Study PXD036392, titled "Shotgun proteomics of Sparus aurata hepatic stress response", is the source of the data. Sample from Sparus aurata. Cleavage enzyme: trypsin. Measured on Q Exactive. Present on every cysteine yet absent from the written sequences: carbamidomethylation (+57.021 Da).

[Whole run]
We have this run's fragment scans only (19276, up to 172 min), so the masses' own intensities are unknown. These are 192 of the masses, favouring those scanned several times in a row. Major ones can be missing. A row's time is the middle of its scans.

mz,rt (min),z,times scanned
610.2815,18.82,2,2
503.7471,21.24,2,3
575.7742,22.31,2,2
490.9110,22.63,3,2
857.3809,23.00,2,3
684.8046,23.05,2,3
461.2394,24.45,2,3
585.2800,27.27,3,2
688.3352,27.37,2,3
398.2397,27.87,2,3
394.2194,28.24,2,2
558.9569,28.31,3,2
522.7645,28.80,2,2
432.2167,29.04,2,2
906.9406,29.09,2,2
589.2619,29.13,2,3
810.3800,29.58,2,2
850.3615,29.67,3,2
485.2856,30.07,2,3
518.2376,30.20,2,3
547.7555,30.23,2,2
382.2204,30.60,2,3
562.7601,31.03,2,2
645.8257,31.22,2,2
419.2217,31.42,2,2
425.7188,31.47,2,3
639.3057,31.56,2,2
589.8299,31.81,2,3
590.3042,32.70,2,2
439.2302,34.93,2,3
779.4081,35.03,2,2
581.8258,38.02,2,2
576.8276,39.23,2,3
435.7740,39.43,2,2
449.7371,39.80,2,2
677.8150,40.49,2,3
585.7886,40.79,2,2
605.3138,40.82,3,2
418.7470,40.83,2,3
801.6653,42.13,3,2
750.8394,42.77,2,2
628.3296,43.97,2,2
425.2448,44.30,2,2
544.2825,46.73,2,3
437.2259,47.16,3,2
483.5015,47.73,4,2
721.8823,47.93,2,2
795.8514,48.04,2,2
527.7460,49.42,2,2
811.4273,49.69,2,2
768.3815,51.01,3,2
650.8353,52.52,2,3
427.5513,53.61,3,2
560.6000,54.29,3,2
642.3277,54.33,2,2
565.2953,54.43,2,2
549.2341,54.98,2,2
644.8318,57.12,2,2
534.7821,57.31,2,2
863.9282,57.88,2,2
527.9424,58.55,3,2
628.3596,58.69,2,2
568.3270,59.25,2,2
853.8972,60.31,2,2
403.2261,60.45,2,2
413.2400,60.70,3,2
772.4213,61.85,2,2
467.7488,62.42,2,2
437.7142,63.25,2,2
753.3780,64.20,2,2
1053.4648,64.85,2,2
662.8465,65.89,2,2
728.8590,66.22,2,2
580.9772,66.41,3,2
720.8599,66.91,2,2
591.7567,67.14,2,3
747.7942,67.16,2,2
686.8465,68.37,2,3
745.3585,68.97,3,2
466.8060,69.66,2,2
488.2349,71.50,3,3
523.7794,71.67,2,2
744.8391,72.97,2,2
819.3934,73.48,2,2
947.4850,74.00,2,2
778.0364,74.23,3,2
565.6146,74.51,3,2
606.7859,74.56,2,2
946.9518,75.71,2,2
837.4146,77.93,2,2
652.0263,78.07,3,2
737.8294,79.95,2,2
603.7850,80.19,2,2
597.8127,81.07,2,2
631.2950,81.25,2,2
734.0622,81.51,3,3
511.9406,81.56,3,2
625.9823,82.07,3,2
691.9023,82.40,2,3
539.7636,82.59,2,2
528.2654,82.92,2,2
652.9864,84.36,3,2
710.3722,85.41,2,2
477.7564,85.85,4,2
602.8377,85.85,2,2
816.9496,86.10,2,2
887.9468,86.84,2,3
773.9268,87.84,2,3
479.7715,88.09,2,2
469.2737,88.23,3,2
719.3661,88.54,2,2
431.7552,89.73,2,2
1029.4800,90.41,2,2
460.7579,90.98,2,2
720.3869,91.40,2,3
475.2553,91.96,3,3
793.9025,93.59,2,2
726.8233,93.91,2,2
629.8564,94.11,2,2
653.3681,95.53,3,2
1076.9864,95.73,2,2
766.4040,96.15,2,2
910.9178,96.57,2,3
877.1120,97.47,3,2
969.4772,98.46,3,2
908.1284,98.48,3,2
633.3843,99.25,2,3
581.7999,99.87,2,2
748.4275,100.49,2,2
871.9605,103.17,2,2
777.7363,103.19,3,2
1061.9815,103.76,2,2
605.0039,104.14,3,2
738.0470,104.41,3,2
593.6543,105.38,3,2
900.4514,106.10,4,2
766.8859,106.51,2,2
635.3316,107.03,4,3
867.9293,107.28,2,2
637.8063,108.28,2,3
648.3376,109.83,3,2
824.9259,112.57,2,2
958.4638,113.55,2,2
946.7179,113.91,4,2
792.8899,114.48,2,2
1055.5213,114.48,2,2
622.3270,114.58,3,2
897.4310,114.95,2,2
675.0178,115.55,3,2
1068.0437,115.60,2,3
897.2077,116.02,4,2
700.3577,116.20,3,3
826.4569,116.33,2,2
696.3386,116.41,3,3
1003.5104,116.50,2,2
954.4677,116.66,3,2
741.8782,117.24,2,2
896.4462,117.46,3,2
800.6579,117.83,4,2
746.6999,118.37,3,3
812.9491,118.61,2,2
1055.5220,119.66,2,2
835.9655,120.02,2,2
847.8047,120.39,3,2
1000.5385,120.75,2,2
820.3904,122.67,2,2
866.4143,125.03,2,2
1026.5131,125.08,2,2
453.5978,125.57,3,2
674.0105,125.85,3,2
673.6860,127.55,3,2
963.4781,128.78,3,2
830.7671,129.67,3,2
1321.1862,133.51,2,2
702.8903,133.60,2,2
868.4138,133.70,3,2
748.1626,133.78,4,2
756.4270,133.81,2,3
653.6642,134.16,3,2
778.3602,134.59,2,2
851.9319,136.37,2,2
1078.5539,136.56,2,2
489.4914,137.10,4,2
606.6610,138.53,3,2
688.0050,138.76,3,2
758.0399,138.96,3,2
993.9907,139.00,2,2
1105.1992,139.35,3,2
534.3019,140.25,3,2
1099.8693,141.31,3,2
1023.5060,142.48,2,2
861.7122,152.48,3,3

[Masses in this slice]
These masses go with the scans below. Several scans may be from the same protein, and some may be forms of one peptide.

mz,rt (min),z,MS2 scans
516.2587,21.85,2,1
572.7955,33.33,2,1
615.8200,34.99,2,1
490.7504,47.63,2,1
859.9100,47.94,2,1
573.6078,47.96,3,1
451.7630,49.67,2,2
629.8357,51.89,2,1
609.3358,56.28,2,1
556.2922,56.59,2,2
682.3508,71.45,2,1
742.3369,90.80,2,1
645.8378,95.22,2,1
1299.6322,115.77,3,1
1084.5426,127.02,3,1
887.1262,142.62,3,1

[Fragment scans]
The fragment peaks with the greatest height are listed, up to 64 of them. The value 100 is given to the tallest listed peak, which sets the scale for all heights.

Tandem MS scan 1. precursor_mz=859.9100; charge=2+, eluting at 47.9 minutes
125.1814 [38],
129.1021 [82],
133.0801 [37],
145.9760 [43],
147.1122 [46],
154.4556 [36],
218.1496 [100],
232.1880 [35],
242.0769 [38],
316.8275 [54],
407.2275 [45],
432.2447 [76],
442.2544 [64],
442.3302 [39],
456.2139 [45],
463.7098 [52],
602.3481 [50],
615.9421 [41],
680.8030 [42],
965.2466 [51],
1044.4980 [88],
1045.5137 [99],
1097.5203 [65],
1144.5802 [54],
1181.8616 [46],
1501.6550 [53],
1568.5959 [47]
Candidates, best first:
1. DESDKVDEAQAVVDAK - 0.90
Annotated peaks:
125.1814 [38] [?],
129.1021 [82] [y1-18],
133.0801 [37] [?],
145.9760 [43] [?],
147.1122 [46] [y1],
154.4556 [36] [?],
218.1496 [100] [y2],
232.1880 [35] [?],
242.0769 [38] [?],
316.8275 [54] [?],
407.2275 [45] [?],
432.2447 [76] [y4],
442.2544 [64] [?],
442.3302 [39] [?],
456.2139 [45] [?],
463.7098 [52] [?],
602.3481 [50] [y6],
615.9421 [41] [?],
680.8030 [42] [?],
965.2466 [51] [?],
1044.4980 [88] [?],
1045.5137 [99] [y10],
1097.5203 [65] [?],
1144.5802 [54] [y11],
1181.8616 [46] [?],
1501.6550 [53] [b14],
1568.5959 [47] [?]

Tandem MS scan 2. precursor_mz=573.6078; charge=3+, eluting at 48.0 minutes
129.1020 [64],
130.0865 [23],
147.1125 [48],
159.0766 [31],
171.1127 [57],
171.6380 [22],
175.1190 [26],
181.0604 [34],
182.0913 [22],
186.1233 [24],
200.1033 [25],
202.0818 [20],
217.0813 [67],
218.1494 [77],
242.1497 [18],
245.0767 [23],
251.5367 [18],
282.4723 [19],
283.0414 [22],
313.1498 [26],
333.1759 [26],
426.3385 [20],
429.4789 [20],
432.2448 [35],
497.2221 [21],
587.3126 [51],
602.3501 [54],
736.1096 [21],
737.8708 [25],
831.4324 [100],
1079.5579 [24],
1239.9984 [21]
Same neutral mass as scan 1, in a different charge state and at about the same time. Recurring here: scan 1's y1, y2, y4 and y6.
Candidates, best first:
1. DESDKVDEAQAVVDAK - 0.90
Annotated peaks:
129.1020 [64] [y1-18],
130.0865 [23] [y1-17],
147.1125 [48] [y1],
159.0766 [31] [?],
171.1127 [57] [?],
171.6380 [22] [?],
175.1190 [26] [?],
181.0604 [34] [?],
182.0913 [22] [?],
186.1233 [24] [?],
200.1033 [25] [?],
202.0818 [20] [?],
217.0813 [67] [a2],
218.1494 [77] [y2],
242.1497 [18] [?],
245.0767 [23] [b2],
251.5367 [18] [?],
282.4723 [19] [?],
283.0414 [22] [?],
313.1498 [26] [?],
333.1759 [26] [y3],
426.3385 [20] [?],
429.4789 [20] [?],
432.2448 [35] [y4],
497.2221 [21] [?],
587.3126 [51] [?],
602.3501 [54] [y6],
736.1096 [21] [?],
737.8708 [25] [y14^2],
831.4324 [100] [?],
1079.5579 [24] [?],
1239.9984 [21] [?]

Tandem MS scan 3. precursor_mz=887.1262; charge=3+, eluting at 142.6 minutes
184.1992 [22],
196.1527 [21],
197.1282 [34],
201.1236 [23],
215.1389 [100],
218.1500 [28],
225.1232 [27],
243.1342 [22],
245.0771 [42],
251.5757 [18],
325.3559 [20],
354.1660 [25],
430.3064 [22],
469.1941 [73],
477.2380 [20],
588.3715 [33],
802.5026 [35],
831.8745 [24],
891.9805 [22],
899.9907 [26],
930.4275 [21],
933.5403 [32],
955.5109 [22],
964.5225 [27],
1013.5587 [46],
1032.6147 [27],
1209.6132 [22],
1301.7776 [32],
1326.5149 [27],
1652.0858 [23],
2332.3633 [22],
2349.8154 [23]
Candidates, best first:
1. ELEDFVQSSGEHGVIVMTLGTLVAK - 0.90
Annotated peaks:
184.1992 [22] [?],
196.1527 [21] [?],
197.1282 [34] [?],
201.1236 [23] [y2-17],
215.1389 [100] [a2],
218.1500 [28] [y2],
225.1232 [27] [b2-18],
243.1342 [22] [b2],
245.0771 [42] [int. ED],
251.5757 [18] [?],
325.3559 [20] [?],
354.1660 [25] [b3-18],
430.3064 [22] [y4],
469.1941 [73] [b4-18],
477.2380 [20] [?],
588.3715 [33] [y6],
802.5026 [35] [y8],
831.8745 [24] [?],
891.9805 [22] [?],
899.9907 [26] [y18^2],
930.4275 [21] [b8-18],
933.5403 [32] [y9],
955.5109 [22] [y19-17^2],
964.5225 [27] [?],
1013.5587 [46] [y20^2],
1032.6147 [27] [y10],
1209.6132 [22] [?],
1301.7776 [32] [y13],
1326.5149 [27] [?],
1652.0858 [23] [?],
2332.3633 [22] [?],
2349.8154 [23] [?]

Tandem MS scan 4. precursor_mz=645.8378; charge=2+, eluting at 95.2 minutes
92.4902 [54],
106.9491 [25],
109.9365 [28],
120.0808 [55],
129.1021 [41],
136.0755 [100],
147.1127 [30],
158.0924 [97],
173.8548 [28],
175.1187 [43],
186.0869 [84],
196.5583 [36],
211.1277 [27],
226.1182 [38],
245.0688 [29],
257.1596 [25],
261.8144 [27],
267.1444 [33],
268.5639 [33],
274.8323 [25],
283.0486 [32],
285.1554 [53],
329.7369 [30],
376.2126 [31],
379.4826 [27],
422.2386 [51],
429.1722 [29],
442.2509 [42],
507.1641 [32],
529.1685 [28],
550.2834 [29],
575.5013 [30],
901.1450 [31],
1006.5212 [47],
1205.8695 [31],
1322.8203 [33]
Candidates, best first:
1. NAVNVEELFQK - 0.70
Annotated peaks:
92.4902 [54] [?],
106.9491 [25] [?],
109.9365 [28] [?],
120.0808 [55] [imm. F],
129.1021 [41] [y1-18],
136.0755 [100] [?],
147.1127 [30] [y1],
158.0924 [97] [a2],
173.8548 [28] [?],
175.1187 [43] [?],
186.0869 [84] [b2],
196.5583 [36] [?],
211.1277 [27] [?],
226.1182 [38] [?],
245.0688 [29] [?],
257.1596 [25] [a3],
261.8144 [27] [?],
267.1444 [33] [b3-18],
268.5639 [33] [?],
274.8323 [25] [?],
283.0486 [32] [?],
285.1554 [53] [b3],
329.7369 [30] [?],
376.2126 [31] [?],
379.4826 [27] [?],
422.2386 [51] [y3],
429.1722 [29] [?],
442.2509 [42] [?],
507.1641 [32] [?],
529.1685 [28] [?],
550.2834 [29] [?],
575.5013 [30] [?],
901.1450 [31] [?],
1006.5212 [47] [y8],
1205.8695 [31] [?],
1322.8203 [33] [?]

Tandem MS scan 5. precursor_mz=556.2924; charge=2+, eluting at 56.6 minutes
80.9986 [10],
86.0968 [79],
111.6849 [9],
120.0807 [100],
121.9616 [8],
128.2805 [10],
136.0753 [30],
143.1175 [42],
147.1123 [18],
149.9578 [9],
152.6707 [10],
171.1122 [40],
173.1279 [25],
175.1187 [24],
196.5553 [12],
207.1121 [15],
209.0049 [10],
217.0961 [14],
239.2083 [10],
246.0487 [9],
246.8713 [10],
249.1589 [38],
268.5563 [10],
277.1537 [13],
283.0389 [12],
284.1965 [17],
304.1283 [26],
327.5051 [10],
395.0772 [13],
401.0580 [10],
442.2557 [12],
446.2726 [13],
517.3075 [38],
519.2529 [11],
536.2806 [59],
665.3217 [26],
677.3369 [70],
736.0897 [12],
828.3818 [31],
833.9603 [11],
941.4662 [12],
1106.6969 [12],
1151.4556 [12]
Candidates, best first:
1. AVLYEPTYR - 0.99
Annotated peaks:
80.9986 [10] [?],
86.0968 [79] [imm. L/I],
111.6849 [9] [?],
120.0807 [100] [?],
121.9616 [8] [?],
128.2805 [10] [?],
136.0753 [30] [imm. Y],
143.1175 [42] [a2],
147.1123 [18] [?],
149.9578 [9] [?],
152.6707 [10] [?],
171.1122 [40] [b2],
173.1279 [25] [?],
175.1187 [24] [y1],
196.5553 [12] [?],
207.1121 [15] [?],
209.0049 [10] [?],
217.0961 [14] [?],
239.2083 [10] [?],
246.0487 [9] [?],
246.8713 [10] [?],
249.1589 [38] [?],
268.5563 [10] [?],
277.1537 [13] [?],
283.0389 [12] [?],
284.1965 [17] [b3],
304.1283 [26] [?],
327.5051 [10] [?],
395.0772 [13] [?],
401.0580 [10] [?],
442.2557 [12] [?],
446.2726 [13] [?],
517.3075 [38] [?],
519.2529 [11] [y4-17],
536.2806 [59] [y4],
665.3217 [26] [y5],
677.3369 [70] [?],
736.0897 [12] [?],
828.3818 [31] [y6],
833.9603 [11] [?],
941.4662 [12] [y7],
1106.6969 [12] [?],
1151.4556 [12] [?]

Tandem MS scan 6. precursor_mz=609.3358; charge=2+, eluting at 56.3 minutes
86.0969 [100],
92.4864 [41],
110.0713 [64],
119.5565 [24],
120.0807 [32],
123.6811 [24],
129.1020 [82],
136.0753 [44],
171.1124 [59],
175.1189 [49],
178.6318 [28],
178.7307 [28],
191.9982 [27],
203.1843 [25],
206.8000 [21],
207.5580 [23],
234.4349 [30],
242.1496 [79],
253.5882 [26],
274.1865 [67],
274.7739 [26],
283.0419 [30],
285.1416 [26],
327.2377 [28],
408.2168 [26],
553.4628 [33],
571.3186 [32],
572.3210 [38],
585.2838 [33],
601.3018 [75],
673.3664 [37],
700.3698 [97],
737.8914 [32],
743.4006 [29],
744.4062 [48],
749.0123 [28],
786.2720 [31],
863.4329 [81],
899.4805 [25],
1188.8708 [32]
Candidates, best first:
1. IGALYVNGPGTR - 0.99
Annotated peaks:
86.0969 [100] [imm. L/I],
92.4864 [41] [?],
110.0713 [64] [?],
119.5565 [24] [?],
120.0807 [32] [?],
123.6811 [24] [?],
129.1020 [82] [?],
136.0753 [44] [imm. Y],
171.1124 [59] [b2],
175.1189 [49] [y1],
178.6318 [28] [?],
178.7307 [28] [?],
191.9982 [27] [?],
203.1843 [25] [?],
206.8000 [21] [?],
207.5580 [23] [?],
234.4349 [30] [?],
242.1496 [79] [b3],
253.5882 [26] [?],
274.1865 [67] [?],
274.7739 [26] [?],
283.0419 [30] [?],
285.1416 [26] [?],
327.2377 [28] [?],
408.2168 [26] [?],
553.4628 [33] [?],
571.3186 [32] [?],
572.3210 [38] [?],
585.2838 [33] [?],
601.3018 [75] [y6],
673.3664 [37] [?],
700.3698 [97] [y7],
737.8914 [32] [?],
743.4006 [29] [?],
744.4062 [48] [?],
749.0123 [28] [?],
786.2720 [31] [?],
863.4329 [81] [y8],
899.4805 [25] [?],
1188.8708 [32] [?]

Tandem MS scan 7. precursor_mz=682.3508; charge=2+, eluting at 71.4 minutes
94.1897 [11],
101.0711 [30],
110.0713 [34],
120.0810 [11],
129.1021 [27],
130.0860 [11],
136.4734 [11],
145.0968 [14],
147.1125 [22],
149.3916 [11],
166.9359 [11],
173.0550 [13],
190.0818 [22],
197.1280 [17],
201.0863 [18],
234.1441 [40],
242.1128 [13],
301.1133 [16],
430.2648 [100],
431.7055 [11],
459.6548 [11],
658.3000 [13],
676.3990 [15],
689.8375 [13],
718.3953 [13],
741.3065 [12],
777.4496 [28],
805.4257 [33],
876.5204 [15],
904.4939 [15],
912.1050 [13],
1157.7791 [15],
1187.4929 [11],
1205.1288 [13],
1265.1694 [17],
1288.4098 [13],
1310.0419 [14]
Candidates, best first:
1. DGQADVTFVPVSK via the M+1 peak - 0.99
Annotated peaks:
94.1897 [11] [?],
101.0711 [30] [imm. Q],
110.0713 [34] [?],
120.0810 [11] [imm. F],
129.1021 [27] [y1-18],
130.0860 [11] [y1-17],
136.4734 [11] [?],
145.0968 [14] [?],
147.1125 [22] [y1],
149.3916 [11] [?],
166.9359 [11] [?],
173.0550 [13] [b2],
190.0818 [22] [?],
197.1280 [17] [?],
201.0863 [18] [?],
234.1441 [40] [y2],
242.1128 [13] [?],
301.1133 [16] [b3],
430.2648 [100] [y4],
431.7055 [11] [?],
459.6548 [11] [?],
658.3000 [13] [?],
676.3990 [15] [y6],
689.8375 [13] [?],
718.3953 [13] [?],
741.3065 [12] [?],
777.4496 [28] [y7],
805.4257 [33] [?],
876.5204 [15] [y8],
904.4939 [15] [?],
912.1050 [13] [?],
1157.7791 [15] [?],
1187.4929 [11] [?],
1205.1288 [13] [?],
1265.1694 [17] [?],
1288.4098 [13] [?],
1310.0419 [14] [?]

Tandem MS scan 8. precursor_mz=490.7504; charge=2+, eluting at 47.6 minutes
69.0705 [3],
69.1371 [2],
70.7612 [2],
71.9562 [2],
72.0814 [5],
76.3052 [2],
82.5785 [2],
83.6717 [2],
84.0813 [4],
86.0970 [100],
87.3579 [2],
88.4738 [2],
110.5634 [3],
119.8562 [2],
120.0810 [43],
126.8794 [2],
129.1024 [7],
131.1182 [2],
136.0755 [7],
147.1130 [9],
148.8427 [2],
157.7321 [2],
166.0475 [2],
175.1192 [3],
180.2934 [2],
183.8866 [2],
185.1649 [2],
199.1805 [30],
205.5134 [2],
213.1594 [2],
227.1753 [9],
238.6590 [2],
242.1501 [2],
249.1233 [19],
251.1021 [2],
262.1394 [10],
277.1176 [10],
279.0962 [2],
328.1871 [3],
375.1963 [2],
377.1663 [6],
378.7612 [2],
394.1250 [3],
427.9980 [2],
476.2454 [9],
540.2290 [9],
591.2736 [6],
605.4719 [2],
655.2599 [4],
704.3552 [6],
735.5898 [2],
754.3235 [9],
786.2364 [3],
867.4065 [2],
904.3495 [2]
Candidates, best first:
1. ILVDYDDK - 0.99
Annotated peaks:
69.0705 [3] [?],
69.1371 [2] [?],
70.7612 [2] [?],
71.9562 [2] [?],
72.0814 [5] [imm. V],
76.3052 [2] [?],
82.5785 [2] [?],
83.6717 [2] [?],
84.0813 [4] [imm. K-17],
86.0970 [100] [imm. L/I],
87.3579 [2] [?],
88.4738 [2] [?],
110.5634 [3] [?],
119.8562 [2] [?],
120.0810 [43] [?],
126.8794 [2] [?],
129.1024 [7] [y1-18],
131.1182 [2] [?],
136.0755 [7] [imm. Y],
147.1130 [9] [y1],
148.8427 [2] [?],
157.7321 [2] [?],
166.0475 [2] [?],
175.1192 [3] [?],
180.2934 [2] [?],
183.8866 [2] [?],
185.1649 [2] [int. LV-28],
199.1805 [30] [a2],
205.5134 [2] [?],
213.1594 [2] [int. LV],
227.1753 [9] [b2],
238.6590 [2] [?],
242.1501 [2] [?],
249.1233 [19] [?],
251.1021 [2] [int. DY-28],
262.1394 [10] [y2],
277.1176 [10] [?],
279.0962 [2] [int. DY],
328.1871 [3] [int. LVD],
375.1963 [2] [?],
377.1663 [6] [y3],
378.7612 [2] [?],
394.1250 [3] [int. DYD],
427.9980 [2] [?],
476.2454 [9] [?],
540.2290 [9] [y4],
591.2736 [6] [?],
605.4719 [2] [?],
655.2599 [4] [y5],
704.3552 [6] [?],
735.5898 [2] [?],
754.3235 [9] [y6],
786.2364 [3] [?],
867.4065 [2] [y7],
904.3495 [2] [?]

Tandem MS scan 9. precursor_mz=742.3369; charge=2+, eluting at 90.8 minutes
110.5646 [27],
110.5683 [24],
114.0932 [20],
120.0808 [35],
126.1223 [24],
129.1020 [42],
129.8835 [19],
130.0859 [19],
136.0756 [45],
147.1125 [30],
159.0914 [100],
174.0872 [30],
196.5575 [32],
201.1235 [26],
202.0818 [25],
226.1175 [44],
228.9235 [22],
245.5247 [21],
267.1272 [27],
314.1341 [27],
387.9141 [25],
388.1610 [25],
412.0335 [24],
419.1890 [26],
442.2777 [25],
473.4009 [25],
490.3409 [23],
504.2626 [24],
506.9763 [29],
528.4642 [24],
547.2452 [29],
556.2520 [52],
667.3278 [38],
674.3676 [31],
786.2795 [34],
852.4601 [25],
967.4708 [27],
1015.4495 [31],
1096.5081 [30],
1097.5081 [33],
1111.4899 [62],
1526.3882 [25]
Candidates, best first:
1. NSWESNVYEDLK - 0.99
Annotated peaks:
110.5646 [27] [?],
110.5683 [24] [?],
114.0932 [20] [?],
120.0808 [35] [?],
126.1223 [24] [?],
129.1020 [42] [y1-18],
129.8835 [19] [?],
130.0859 [19] [y1-17],
136.0756 [45] [imm. Y],
147.1125 [30] [y1],
159.0914 [100] [imm. W],
174.0872 [30] [a2],
196.5575 [32] [?],
201.1235 [26] [?],
202.0818 [25] [b2],
226.1175 [44] [?],
228.9235 [22] [?],
245.5247 [21] [?],
267.1272 [27] [?],
314.1341 [27] [?],
387.9141 [25] [?],
388.1610 [25] [b3],
412.0335 [24] [?],
419.1890 [26] [?],
442.2777 [25] [?],
473.4009 [25] [?],
490.3409 [23] [?],
504.2626 [24] [y4],
506.9763 [29] [?],
528.4642 [24] [?],
547.2452 [29] [?],
556.2520 [52] [?],
667.3278 [38] [y5],
674.3676 [31] [?],
786.2795 [34] [?],
852.4601 [25] [?],
967.4708 [27] [y8],
1015.4495 [31] [?],
1096.5081 [30] [y9],
1097.5081 [33] [y9+i],
1111.4899 [62] [?],
1526.3882 [25] [?]

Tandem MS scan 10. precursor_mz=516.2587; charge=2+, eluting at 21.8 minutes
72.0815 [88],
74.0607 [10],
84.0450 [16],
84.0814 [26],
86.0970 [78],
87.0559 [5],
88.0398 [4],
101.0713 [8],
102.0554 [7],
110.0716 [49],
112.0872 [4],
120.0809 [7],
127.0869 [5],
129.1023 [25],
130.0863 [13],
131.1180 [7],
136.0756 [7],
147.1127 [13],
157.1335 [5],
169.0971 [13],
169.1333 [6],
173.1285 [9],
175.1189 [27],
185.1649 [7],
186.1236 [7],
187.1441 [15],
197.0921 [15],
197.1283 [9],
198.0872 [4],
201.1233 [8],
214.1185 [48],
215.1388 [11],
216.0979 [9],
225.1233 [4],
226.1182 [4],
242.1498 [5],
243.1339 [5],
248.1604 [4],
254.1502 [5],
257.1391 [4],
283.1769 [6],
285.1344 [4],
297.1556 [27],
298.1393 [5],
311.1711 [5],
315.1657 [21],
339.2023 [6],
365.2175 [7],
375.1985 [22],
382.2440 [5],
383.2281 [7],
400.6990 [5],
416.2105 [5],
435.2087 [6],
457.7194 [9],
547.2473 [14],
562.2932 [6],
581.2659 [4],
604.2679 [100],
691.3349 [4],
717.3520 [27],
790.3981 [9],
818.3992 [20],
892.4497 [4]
Candidates, best first:
1. VNTLGGDAER - 0.99
Annotated peaks:
72.0815 [88] [imm. V],
74.0607 [10] [imm. T],
84.0450 [16] [imm. E-18],
84.0814 [26] [?],
86.0970 [78] [imm. L/I],
87.0559 [5] [imm. N],
88.0398 [4] [imm. D],
101.0713 [8] [?],
102.0554 [7] [imm. E],
110.0716 [49] [?],
112.0872 [4] [imm. R-17],
120.0809 [7] [?],
127.0869 [5] [?],
129.1023 [25] [?],
130.0863 [13] [?],
131.1180 [7] [?],
136.0756 [7] [?],
147.1127 [13] [?],
157.1335 [5] [?],
169.0971 [13] [?],
169.1333 [6] [?],
173.1285 [9] [?],
175.1189 [27] [y1],
185.1649 [7] [?],
186.1236 [7] [a2],
187.1441 [15] [int. TL-28],
197.0921 [15] [b2-17],
197.1283 [9] [int. TL-18],
198.0872 [4] [int. NT-18],
201.1233 [8] [?],
214.1185 [48] [b2],
215.1388 [11] [int. TL],
216.0979 [9] [int. NT],
225.1233 [4] [?],
226.1182 [4] [?],
242.1498 [5] [?],
243.1339 [5] [?],
248.1604 [4] [?],
254.1502 [5] [?],
257.1391 [4] [?],
283.1769 [6] [?],
285.1344 [4] [?],
297.1556 [27] [b3-18],
298.1393 [5] [b3-17],
311.1711 [5] [?],
315.1657 [21] [b3],
339.2023 [6] [?],
365.2175 [7] [?],
375.1985 [22] [y3],
382.2440 [5] [?],
383.2281 [7] [?],
400.6990 [5] [y8-18^2],
416.2105 [5] [?],
435.2087 [6] [?],
457.7194 [9] [y9-18^2],
547.2473 [14] [y5],
562.2932 [6] [?],
581.2659 [4] [?],
604.2679 [100] [y6],
691.3349 [4] [?],
717.3520 [27] [y7],
790.3981 [9] [?],
818.3992 [20] [y8],
892.4497 [4] [?]

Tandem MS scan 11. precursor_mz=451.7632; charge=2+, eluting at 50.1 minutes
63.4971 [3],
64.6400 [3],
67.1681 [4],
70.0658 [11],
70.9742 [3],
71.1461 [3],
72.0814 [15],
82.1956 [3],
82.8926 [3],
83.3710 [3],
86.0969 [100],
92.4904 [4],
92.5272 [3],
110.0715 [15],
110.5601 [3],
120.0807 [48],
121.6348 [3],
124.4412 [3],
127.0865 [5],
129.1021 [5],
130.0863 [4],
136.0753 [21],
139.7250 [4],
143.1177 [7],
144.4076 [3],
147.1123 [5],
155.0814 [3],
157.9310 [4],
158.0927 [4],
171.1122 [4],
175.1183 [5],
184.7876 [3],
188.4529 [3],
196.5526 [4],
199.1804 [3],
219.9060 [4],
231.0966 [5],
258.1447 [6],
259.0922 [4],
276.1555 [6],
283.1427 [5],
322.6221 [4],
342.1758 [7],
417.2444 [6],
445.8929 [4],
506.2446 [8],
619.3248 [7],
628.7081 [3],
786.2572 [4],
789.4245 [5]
Candidates, best first:
1. LGILTEEK - 0.99
Annotated peaks:
63.4971 [3] [?],
64.6400 [3] [?],
67.1681 [4] [?],
70.0658 [11] [?],
70.9742 [3] [?],
71.1461 [3] [?],
72.0814 [15] [?],
82.1956 [3] [?],
82.8926 [3] [?],
83.3710 [3] [?],
86.0969 [100] [imm. L/I],
92.4904 [4] [?],
92.5272 [3] [?],
110.0715 [15] [?],
110.5601 [3] [?],
120.0807 [48] [?],
121.6348 [3] [?],
124.4412 [3] [?],
127.0865 [5] [?],
129.1021 [5] [y1-18],
130.0863 [4] [y1-17],
136.0753 [21] [?],
139.7250 [4] [?],
143.1177 [7] [a2],
144.4076 [3] [?],
147.1123 [5] [y1],
155.0814 [3] [?],
157.9310 [4] [?],
158.0927 [4] [?],
171.1122 [4] [b2],
175.1183 [5] [?],
184.7876 [3] [?],
188.4529 [3] [?],
196.5526 [4] [?],
199.1804 [3] [?],
219.9060 [4] [?],
231.0966 [5] [?],
258.1447 [6] [y2-18],
259.0922 [4] [?],
276.1555 [6] [y2],
283.1427 [5] [?],
322.6221 [4] [?],
342.1758 [7] [?],
417.2444 [6] [?],
445.8929 [4] [?],
506.2446 [8] [y4],
619.3248 [7] [y5],
628.7081 [3] [?],
786.2572 [4] [?],
789.4245 [5] [y7]

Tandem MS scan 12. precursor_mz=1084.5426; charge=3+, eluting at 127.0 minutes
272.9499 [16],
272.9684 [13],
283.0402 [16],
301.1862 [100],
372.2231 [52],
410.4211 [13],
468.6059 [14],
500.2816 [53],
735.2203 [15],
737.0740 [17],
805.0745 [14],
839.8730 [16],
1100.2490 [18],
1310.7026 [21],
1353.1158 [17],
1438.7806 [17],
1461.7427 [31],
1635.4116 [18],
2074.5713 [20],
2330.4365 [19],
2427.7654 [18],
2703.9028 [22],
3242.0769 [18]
Candidates, best first:
1. VASELESEGLMAEEAPAVQAQQQELLGAAPGK - 0.60
Annotated peaks:
272.9499 [16] [?],
272.9684 [13] [?],
283.0402 [16] [?],
301.1862 [100] [y3],
372.2231 [52] [y4],
410.4211 [13] [?],
468.6059 [14] [?],
500.2816 [53] [y6],
735.2203 [15] [?],
737.0740 [17] [?],
805.0745 [14] [?],
839.8730 [16] [?],
1100.2490 [18] [?],
1310.7026 [21] [y13],
1353.1158 [17] [?],
1438.7806 [17] [?],
1461.7427 [31] [?],
1635.4116 [18] [?],
2074.5713 [20] [?],
2330.4365 [19] [?],
2427.7654 [18] [?],
2703.9028 [22] [?],
3242.0769 [18] [?]

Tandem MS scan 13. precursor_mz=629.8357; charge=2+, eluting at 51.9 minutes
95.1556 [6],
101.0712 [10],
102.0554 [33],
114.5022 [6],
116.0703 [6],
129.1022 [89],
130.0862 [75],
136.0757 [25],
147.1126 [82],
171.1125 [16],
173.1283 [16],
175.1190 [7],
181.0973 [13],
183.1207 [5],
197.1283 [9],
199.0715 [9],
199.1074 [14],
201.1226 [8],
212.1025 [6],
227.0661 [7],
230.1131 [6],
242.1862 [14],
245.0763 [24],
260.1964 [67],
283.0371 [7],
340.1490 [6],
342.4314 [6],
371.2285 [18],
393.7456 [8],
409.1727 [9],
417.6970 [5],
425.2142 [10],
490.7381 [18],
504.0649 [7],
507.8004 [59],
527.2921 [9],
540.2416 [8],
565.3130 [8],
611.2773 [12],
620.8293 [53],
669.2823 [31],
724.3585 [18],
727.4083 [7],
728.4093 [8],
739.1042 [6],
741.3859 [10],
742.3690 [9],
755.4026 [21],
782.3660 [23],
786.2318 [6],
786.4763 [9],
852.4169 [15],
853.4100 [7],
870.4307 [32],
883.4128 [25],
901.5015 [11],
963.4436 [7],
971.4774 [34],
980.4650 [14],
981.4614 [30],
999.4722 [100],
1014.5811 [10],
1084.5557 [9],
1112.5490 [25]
Candidates, best first:
1. EDLDRLQELK - 0.99
Annotated peaks:
95.1556 [6] [?],
101.0712 [10] [imm. Q],
102.0554 [33] [a1],
114.5022 [6] [?],
116.0703 [6] [?],
129.1022 [89] [y1-18],
130.0862 [75] [y1-17],
136.0757 [25] [?],
147.1126 [82] [y1],
171.1125 [16] [?],
173.1283 [16] [?],
175.1190 [7] [?],
181.0973 [13] [?],
183.1207 [5] [?],
197.1283 [9] [?],
199.0715 [9] [?],
199.1074 [14] [?],
201.1226 [8] [?],
212.1025 [6] [?],
227.0661 [7] [b2-18],
230.1131 [6] [?],
242.1862 [14] [y2-18],
245.0763 [24] [b2],
260.1964 [67] [y2],
283.0371 [7] [?],
340.1490 [6] [b3-18],
342.4314 [6] [?],
371.2285 [18] [y3-18],
393.7456 [8] [y6^2],
409.1727 [9] [?],
417.6970 [5] [?],
425.2142 [10] [?],
490.7381 [18] [?],
504.0649 [7] [?],
507.8004 [59] [y8^2],
527.2921 [9] [int. RLQE],
540.2416 [8] [?],
565.3130 [8] [y9^2],
611.2773 [12] [b5-18],
620.8293 [53] [parent-18^2],
669.2823 [31] [?],
724.3585 [18] [b6-18],
727.4083 [7] [?],
728.4093 [8] [?],
739.1042 [6] [?],
741.3859 [10] [?],
742.3690 [9] [b6],
755.4026 [21] [?],
782.3660 [23] [?],
786.2318 [6] [?],
786.4763 [9] [y6],
852.4169 [15] [b7-18],
853.4100 [7] [b7-17],
870.4307 [32] [b7],
883.4128 [25] [?],
901.5015 [11] [y7],
963.4436 [7] [?],
971.4774 [34] [a8],
980.4650 [14] [?],
981.4614 [30] [b8-18],
999.4722 [100] [b8],
1014.5811 [10] [?],
1084.5557 [9] [a9],
1112.5490 [25] [b9]

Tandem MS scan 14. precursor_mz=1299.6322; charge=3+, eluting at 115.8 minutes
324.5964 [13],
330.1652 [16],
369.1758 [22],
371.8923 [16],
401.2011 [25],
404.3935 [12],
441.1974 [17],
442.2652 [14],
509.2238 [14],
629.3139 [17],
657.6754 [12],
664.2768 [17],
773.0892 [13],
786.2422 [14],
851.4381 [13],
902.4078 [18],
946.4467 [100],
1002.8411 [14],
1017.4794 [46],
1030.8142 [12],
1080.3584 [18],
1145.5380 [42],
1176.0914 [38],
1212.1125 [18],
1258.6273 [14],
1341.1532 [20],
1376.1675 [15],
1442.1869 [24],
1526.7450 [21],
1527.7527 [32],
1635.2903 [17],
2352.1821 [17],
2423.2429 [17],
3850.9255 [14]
Candidates, best first:
1. VASELESEGLMAEEAPAVQAQQQELLGAAPGKDEADSK - 0.90
Annotated peaks:
324.5964 [13] [?],
330.1652 [16] [int. SEL],
369.1758 [22] [b4-18],
371.8923 [16] [?],
401.2011 [25] [int. ASEL],
404.3935 [12] [?],
441.1974 [17] [?],
442.2652 [14] [?],
509.2238 [14] [?],
629.3139 [17] [b6],
657.6754 [12] [?],
664.2768 [17] [y6],
773.0892 [13] [?],
786.2422 [14] [?],
851.4381 [13] [?],
902.4078 [18] [b9],
946.4467 [100] [y9],
1002.8411 [14] [?],
1017.4794 [46] [y10],
1030.8142 [12] [?],
1080.3584 [18] [?],
1145.5380 [42] [y12],
1176.0914 [38] [y23^2],
1212.1125 [18] [?],
1258.6273 [14] [y13],
1341.1532 [20] [?],
1376.1675 [15] [y27^2],
1442.1869 [24] [?],
1526.7450 [21] [y30^2],
1527.7527 [32] [?],
1635.2903 [17] [?],
2352.1821 [17] [?],
2423.2429 [17] [?],
3850.9255 [14] [?]

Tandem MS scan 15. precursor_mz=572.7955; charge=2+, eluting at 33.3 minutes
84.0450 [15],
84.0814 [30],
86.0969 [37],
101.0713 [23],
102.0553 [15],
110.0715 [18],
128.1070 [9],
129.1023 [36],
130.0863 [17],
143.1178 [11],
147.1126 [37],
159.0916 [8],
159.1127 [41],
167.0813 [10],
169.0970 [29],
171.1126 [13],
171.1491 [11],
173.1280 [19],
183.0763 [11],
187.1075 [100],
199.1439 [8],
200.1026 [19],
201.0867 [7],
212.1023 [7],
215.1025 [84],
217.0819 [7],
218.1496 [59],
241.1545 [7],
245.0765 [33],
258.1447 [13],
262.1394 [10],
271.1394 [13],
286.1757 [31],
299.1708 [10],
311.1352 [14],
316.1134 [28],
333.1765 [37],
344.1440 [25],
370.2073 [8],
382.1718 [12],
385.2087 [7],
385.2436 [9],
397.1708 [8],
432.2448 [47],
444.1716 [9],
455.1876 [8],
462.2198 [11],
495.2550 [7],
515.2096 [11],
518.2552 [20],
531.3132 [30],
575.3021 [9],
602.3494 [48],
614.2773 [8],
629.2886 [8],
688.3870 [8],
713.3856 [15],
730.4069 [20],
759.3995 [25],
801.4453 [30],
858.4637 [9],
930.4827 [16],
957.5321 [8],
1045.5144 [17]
Compared with scan 2, the neutral mass is about 574.23 Da lighter. Recurring here: scan 2's y1, y2, y3, y4 and y6.
Candidates, best first:
1. VDEAQAVVDAK - 0.99
Annotated peaks:
84.0450 [15] [imm. E-18],
84.0814 [30] [imm. K-17],
86.0969 [37] [?],
101.0713 [23] [imm. Q],
102.0553 [15] [imm. E],
110.0715 [18] [?],
128.1070 [9] [?],
129.1023 [36] [y1-18],
130.0863 [17] [y1-17],
143.1178 [11] [int. AV-28],
147.1126 [37] [y1],
159.0916 [8] [?],
159.1127 [41] [?],
167.0813 [10] [?],
169.0970 [29] [?],
171.1126 [13] [int. AV],
171.1491 [11] [int. VV-28],
173.1280 [19] [?],
183.0763 [11] [int. EA-18],
187.1075 [100] [a2],
199.1439 [8] [int. VV],
200.1026 [19] [int. AQ],
201.0867 [7] [int. EA],
212.1023 [7] [?],
215.1025 [84] [b2],
217.0819 [7] [int. DE-28],
218.1496 [59] [y2],
241.1545 [7] [?],
245.0765 [33] [int. DE],
258.1447 [13] [?],
262.1394 [10] [?],
271.1394 [13] [int. AQA],
286.1757 [31] [?],
299.1708 [10] [int. QAV],
311.1352 [14] [?],
316.1134 [28] [int. DEA],
333.1765 [37] [y3],
344.1440 [25] [b3],
370.2073 [8] [int. AQAV],
382.1718 [12] [?],
385.2087 [7] [int. AVVD],
385.2436 [9] [?],
397.1708 [8] [b4-18],
432.2448 [47] [y4],
444.1716 [9] [int. DEAQ],
455.1876 [8] [?],
462.2198 [11] [?],
495.2550 [7] [?],
515.2096 [11] [?],
518.2552 [20] [?],
531.3132 [30] [y5],
575.3021 [9] [?],
602.3494 [48] [y6],
614.2773 [8] [b6],
629.2886 [8] [?],
688.3870 [8] [?],
713.3856 [15] [y7-17],
730.4069 [20] [y7],
759.3995 [25] [?],
801.4453 [30] [y8],
858.4637 [9] [?],
930.4827 [16] [y9],
957.5321 [8] [?],
1045.5144 [17] [y10]

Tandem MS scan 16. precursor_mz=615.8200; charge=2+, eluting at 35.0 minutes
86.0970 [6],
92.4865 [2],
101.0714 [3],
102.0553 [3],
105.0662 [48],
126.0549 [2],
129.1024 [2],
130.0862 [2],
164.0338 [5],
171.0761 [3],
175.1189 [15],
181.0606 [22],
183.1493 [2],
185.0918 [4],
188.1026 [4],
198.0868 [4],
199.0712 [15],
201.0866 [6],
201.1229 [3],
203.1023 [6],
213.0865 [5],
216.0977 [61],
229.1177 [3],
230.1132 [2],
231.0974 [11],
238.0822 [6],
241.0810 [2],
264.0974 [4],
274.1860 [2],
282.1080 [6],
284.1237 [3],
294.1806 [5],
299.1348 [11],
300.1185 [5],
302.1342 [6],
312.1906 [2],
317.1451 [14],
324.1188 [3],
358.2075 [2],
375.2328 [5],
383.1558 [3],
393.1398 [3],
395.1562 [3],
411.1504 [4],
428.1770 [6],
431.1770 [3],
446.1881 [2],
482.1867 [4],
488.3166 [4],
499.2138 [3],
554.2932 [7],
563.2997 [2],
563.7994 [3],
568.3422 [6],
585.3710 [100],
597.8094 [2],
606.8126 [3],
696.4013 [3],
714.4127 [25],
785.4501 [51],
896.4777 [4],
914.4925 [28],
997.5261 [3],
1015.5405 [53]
Candidates, best first:
1. SQTEAEPLTVR - 0.99
Annotated peaks:
86.0970 [6] [imm. L/I],
92.4865 [2] [?],
101.0714 [3] [imm. Q],
102.0553 [3] [imm. E],
105.0662 [48] [?],
126.0549 [2] [?],
129.1024 [2] [?],
130.0862 [2] [?],
164.0338 [5] [?],
171.0761 [3] [?],
175.1189 [15] [y1],
181.0606 [22] [?],
183.1493 [2] [?],
185.0918 [4] [?],
188.1026 [4] [a2],
198.0868 [4] [b2-18],
199.0712 [15] [b2-17],
201.0866 [6] [int. EA],
201.1229 [3] [int. TV],
203.1023 [6] [int. TE-28],
213.0865 [5] [int. TE-18],
216.0977 [61] [b2],
229.1177 [3] [?],
230.1132 [2] [int. QT],
231.0974 [11] [int. TE],
238.0822 [6] [?],
241.0810 [2] [?],
264.0974 [4] [?],
274.1860 [2] [y2],
282.1080 [6] [?],
284.1237 [3] [int. TEA-18],
294.1806 [5] [int. PLT-18],
299.1348 [11] [b3-18],
300.1185 [5] [b3-17],
302.1342 [6] [int. TEA],
312.1906 [2] [int. PLT],
317.1451 [14] [b3],
324.1188 [3] [?],
358.2075 [2] [y3-17],
375.2328 [5] [y3],
383.1558 [3] [?],
393.1398 [3] [?],
395.1562 [3] [?],
411.1504 [4] [?],
428.1770 [6] [b4-18],
431.1770 [3] [int. TEAE],
446.1881 [2] [b4],
482.1867 [4] [?],
488.3166 [4] [y4],
499.2138 [3] [b5-18],
554.2932 [7] [?],
563.2997 [2] [y10-18^2],
563.7994 [3] [y10-18^2+i],
568.3422 [6] [y5-17],
585.3710 [100] [y5],
597.8094 [2] [?],
606.8126 [3] [parent-18^2],
696.4013 [3] [y6-18],
714.4127 [25] [y6],
785.4501 [51] [y7],
896.4777 [4] [y8-18],
914.4925 [28] [y8],
997.5261 [3] [y9-18],
1015.5405 [53] [y9]

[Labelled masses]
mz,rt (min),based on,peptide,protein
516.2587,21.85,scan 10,VNTLGGDAER,SPTAN1
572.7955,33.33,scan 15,VDEAQAVVDAK,ANXA4
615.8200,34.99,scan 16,SQTEAEPLTVR,ECHDC3
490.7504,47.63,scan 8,ILVDYDDK,hpda
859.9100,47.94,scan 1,DESDKVDEAQAVVDAK,ANXA4
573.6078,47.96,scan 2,DESDKVDEAQAVVDAK,ANXA4
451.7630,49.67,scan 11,LGILTEEK,SPTAN1
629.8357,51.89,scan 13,EDLDRLQELK,hpda
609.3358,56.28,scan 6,IGALYVNGPGTR,SCLY
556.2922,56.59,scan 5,AVLYEPTYR,UDP-glucuronosyltransferase (A0A671X6T4)
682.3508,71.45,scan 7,DGQADVTFVPVSK via the M+1 peak,SCLY
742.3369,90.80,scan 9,NSWESNVYEDLK,Transferrin receptor protein 1 (A0A671UQF5)
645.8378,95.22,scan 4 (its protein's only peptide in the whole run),NAVNVEELFQK (uncertain),"RAB31, if the peptide is right (rests on one peptide)"
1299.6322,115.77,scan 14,VASELESEGLMAEEAPAVQAQQQELLGAAPGKDEADSK,SPTAN1
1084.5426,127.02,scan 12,VASELESEGLMAEEAPAVQAQQQELLGAAPGK (uncertain),"SPTAN1, if the peptide is right"
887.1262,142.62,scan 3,ELEDFVQSSGEHGVIVMTLGTLVAK,UDP-glucuronosyltransferase (A0A671X6T4)

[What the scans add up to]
- Scans 1, 2 and 15: 2 peptides of Annexin (ANXA4, A0A671WJ10). These scans cover residues 165-180 of its 322 residues.
- Scans 3 and 5: 2 peptides of UDP-glucuronosyltransferase (A0A671X6T4). These scans cover residues 288-312 and 428-436 of its 525 residues.
- Scans 6 and 7: 2 peptides of Selenocysteine lyase (SCLY, A0A671W1B2). These scans cover residues 192-204 and 296-307 of its 475 residues.
- Scans 8 and 13: 2 peptides of 4-hydroxyphenylpyruvate dioxygenase (hpda, A0A671TRB6). These scans cover residues 313-330 of its 395 residues.
- Scans 10, 11 and 14: 3 peptides of Spectrin alpha chain, non-erythrocytic 1 (SPTAN1, A0A671Y1K4). These scans cover residues 334-343, 465-472 and 1175-1212 of its 2502 residues. Scan 12 may belong here too.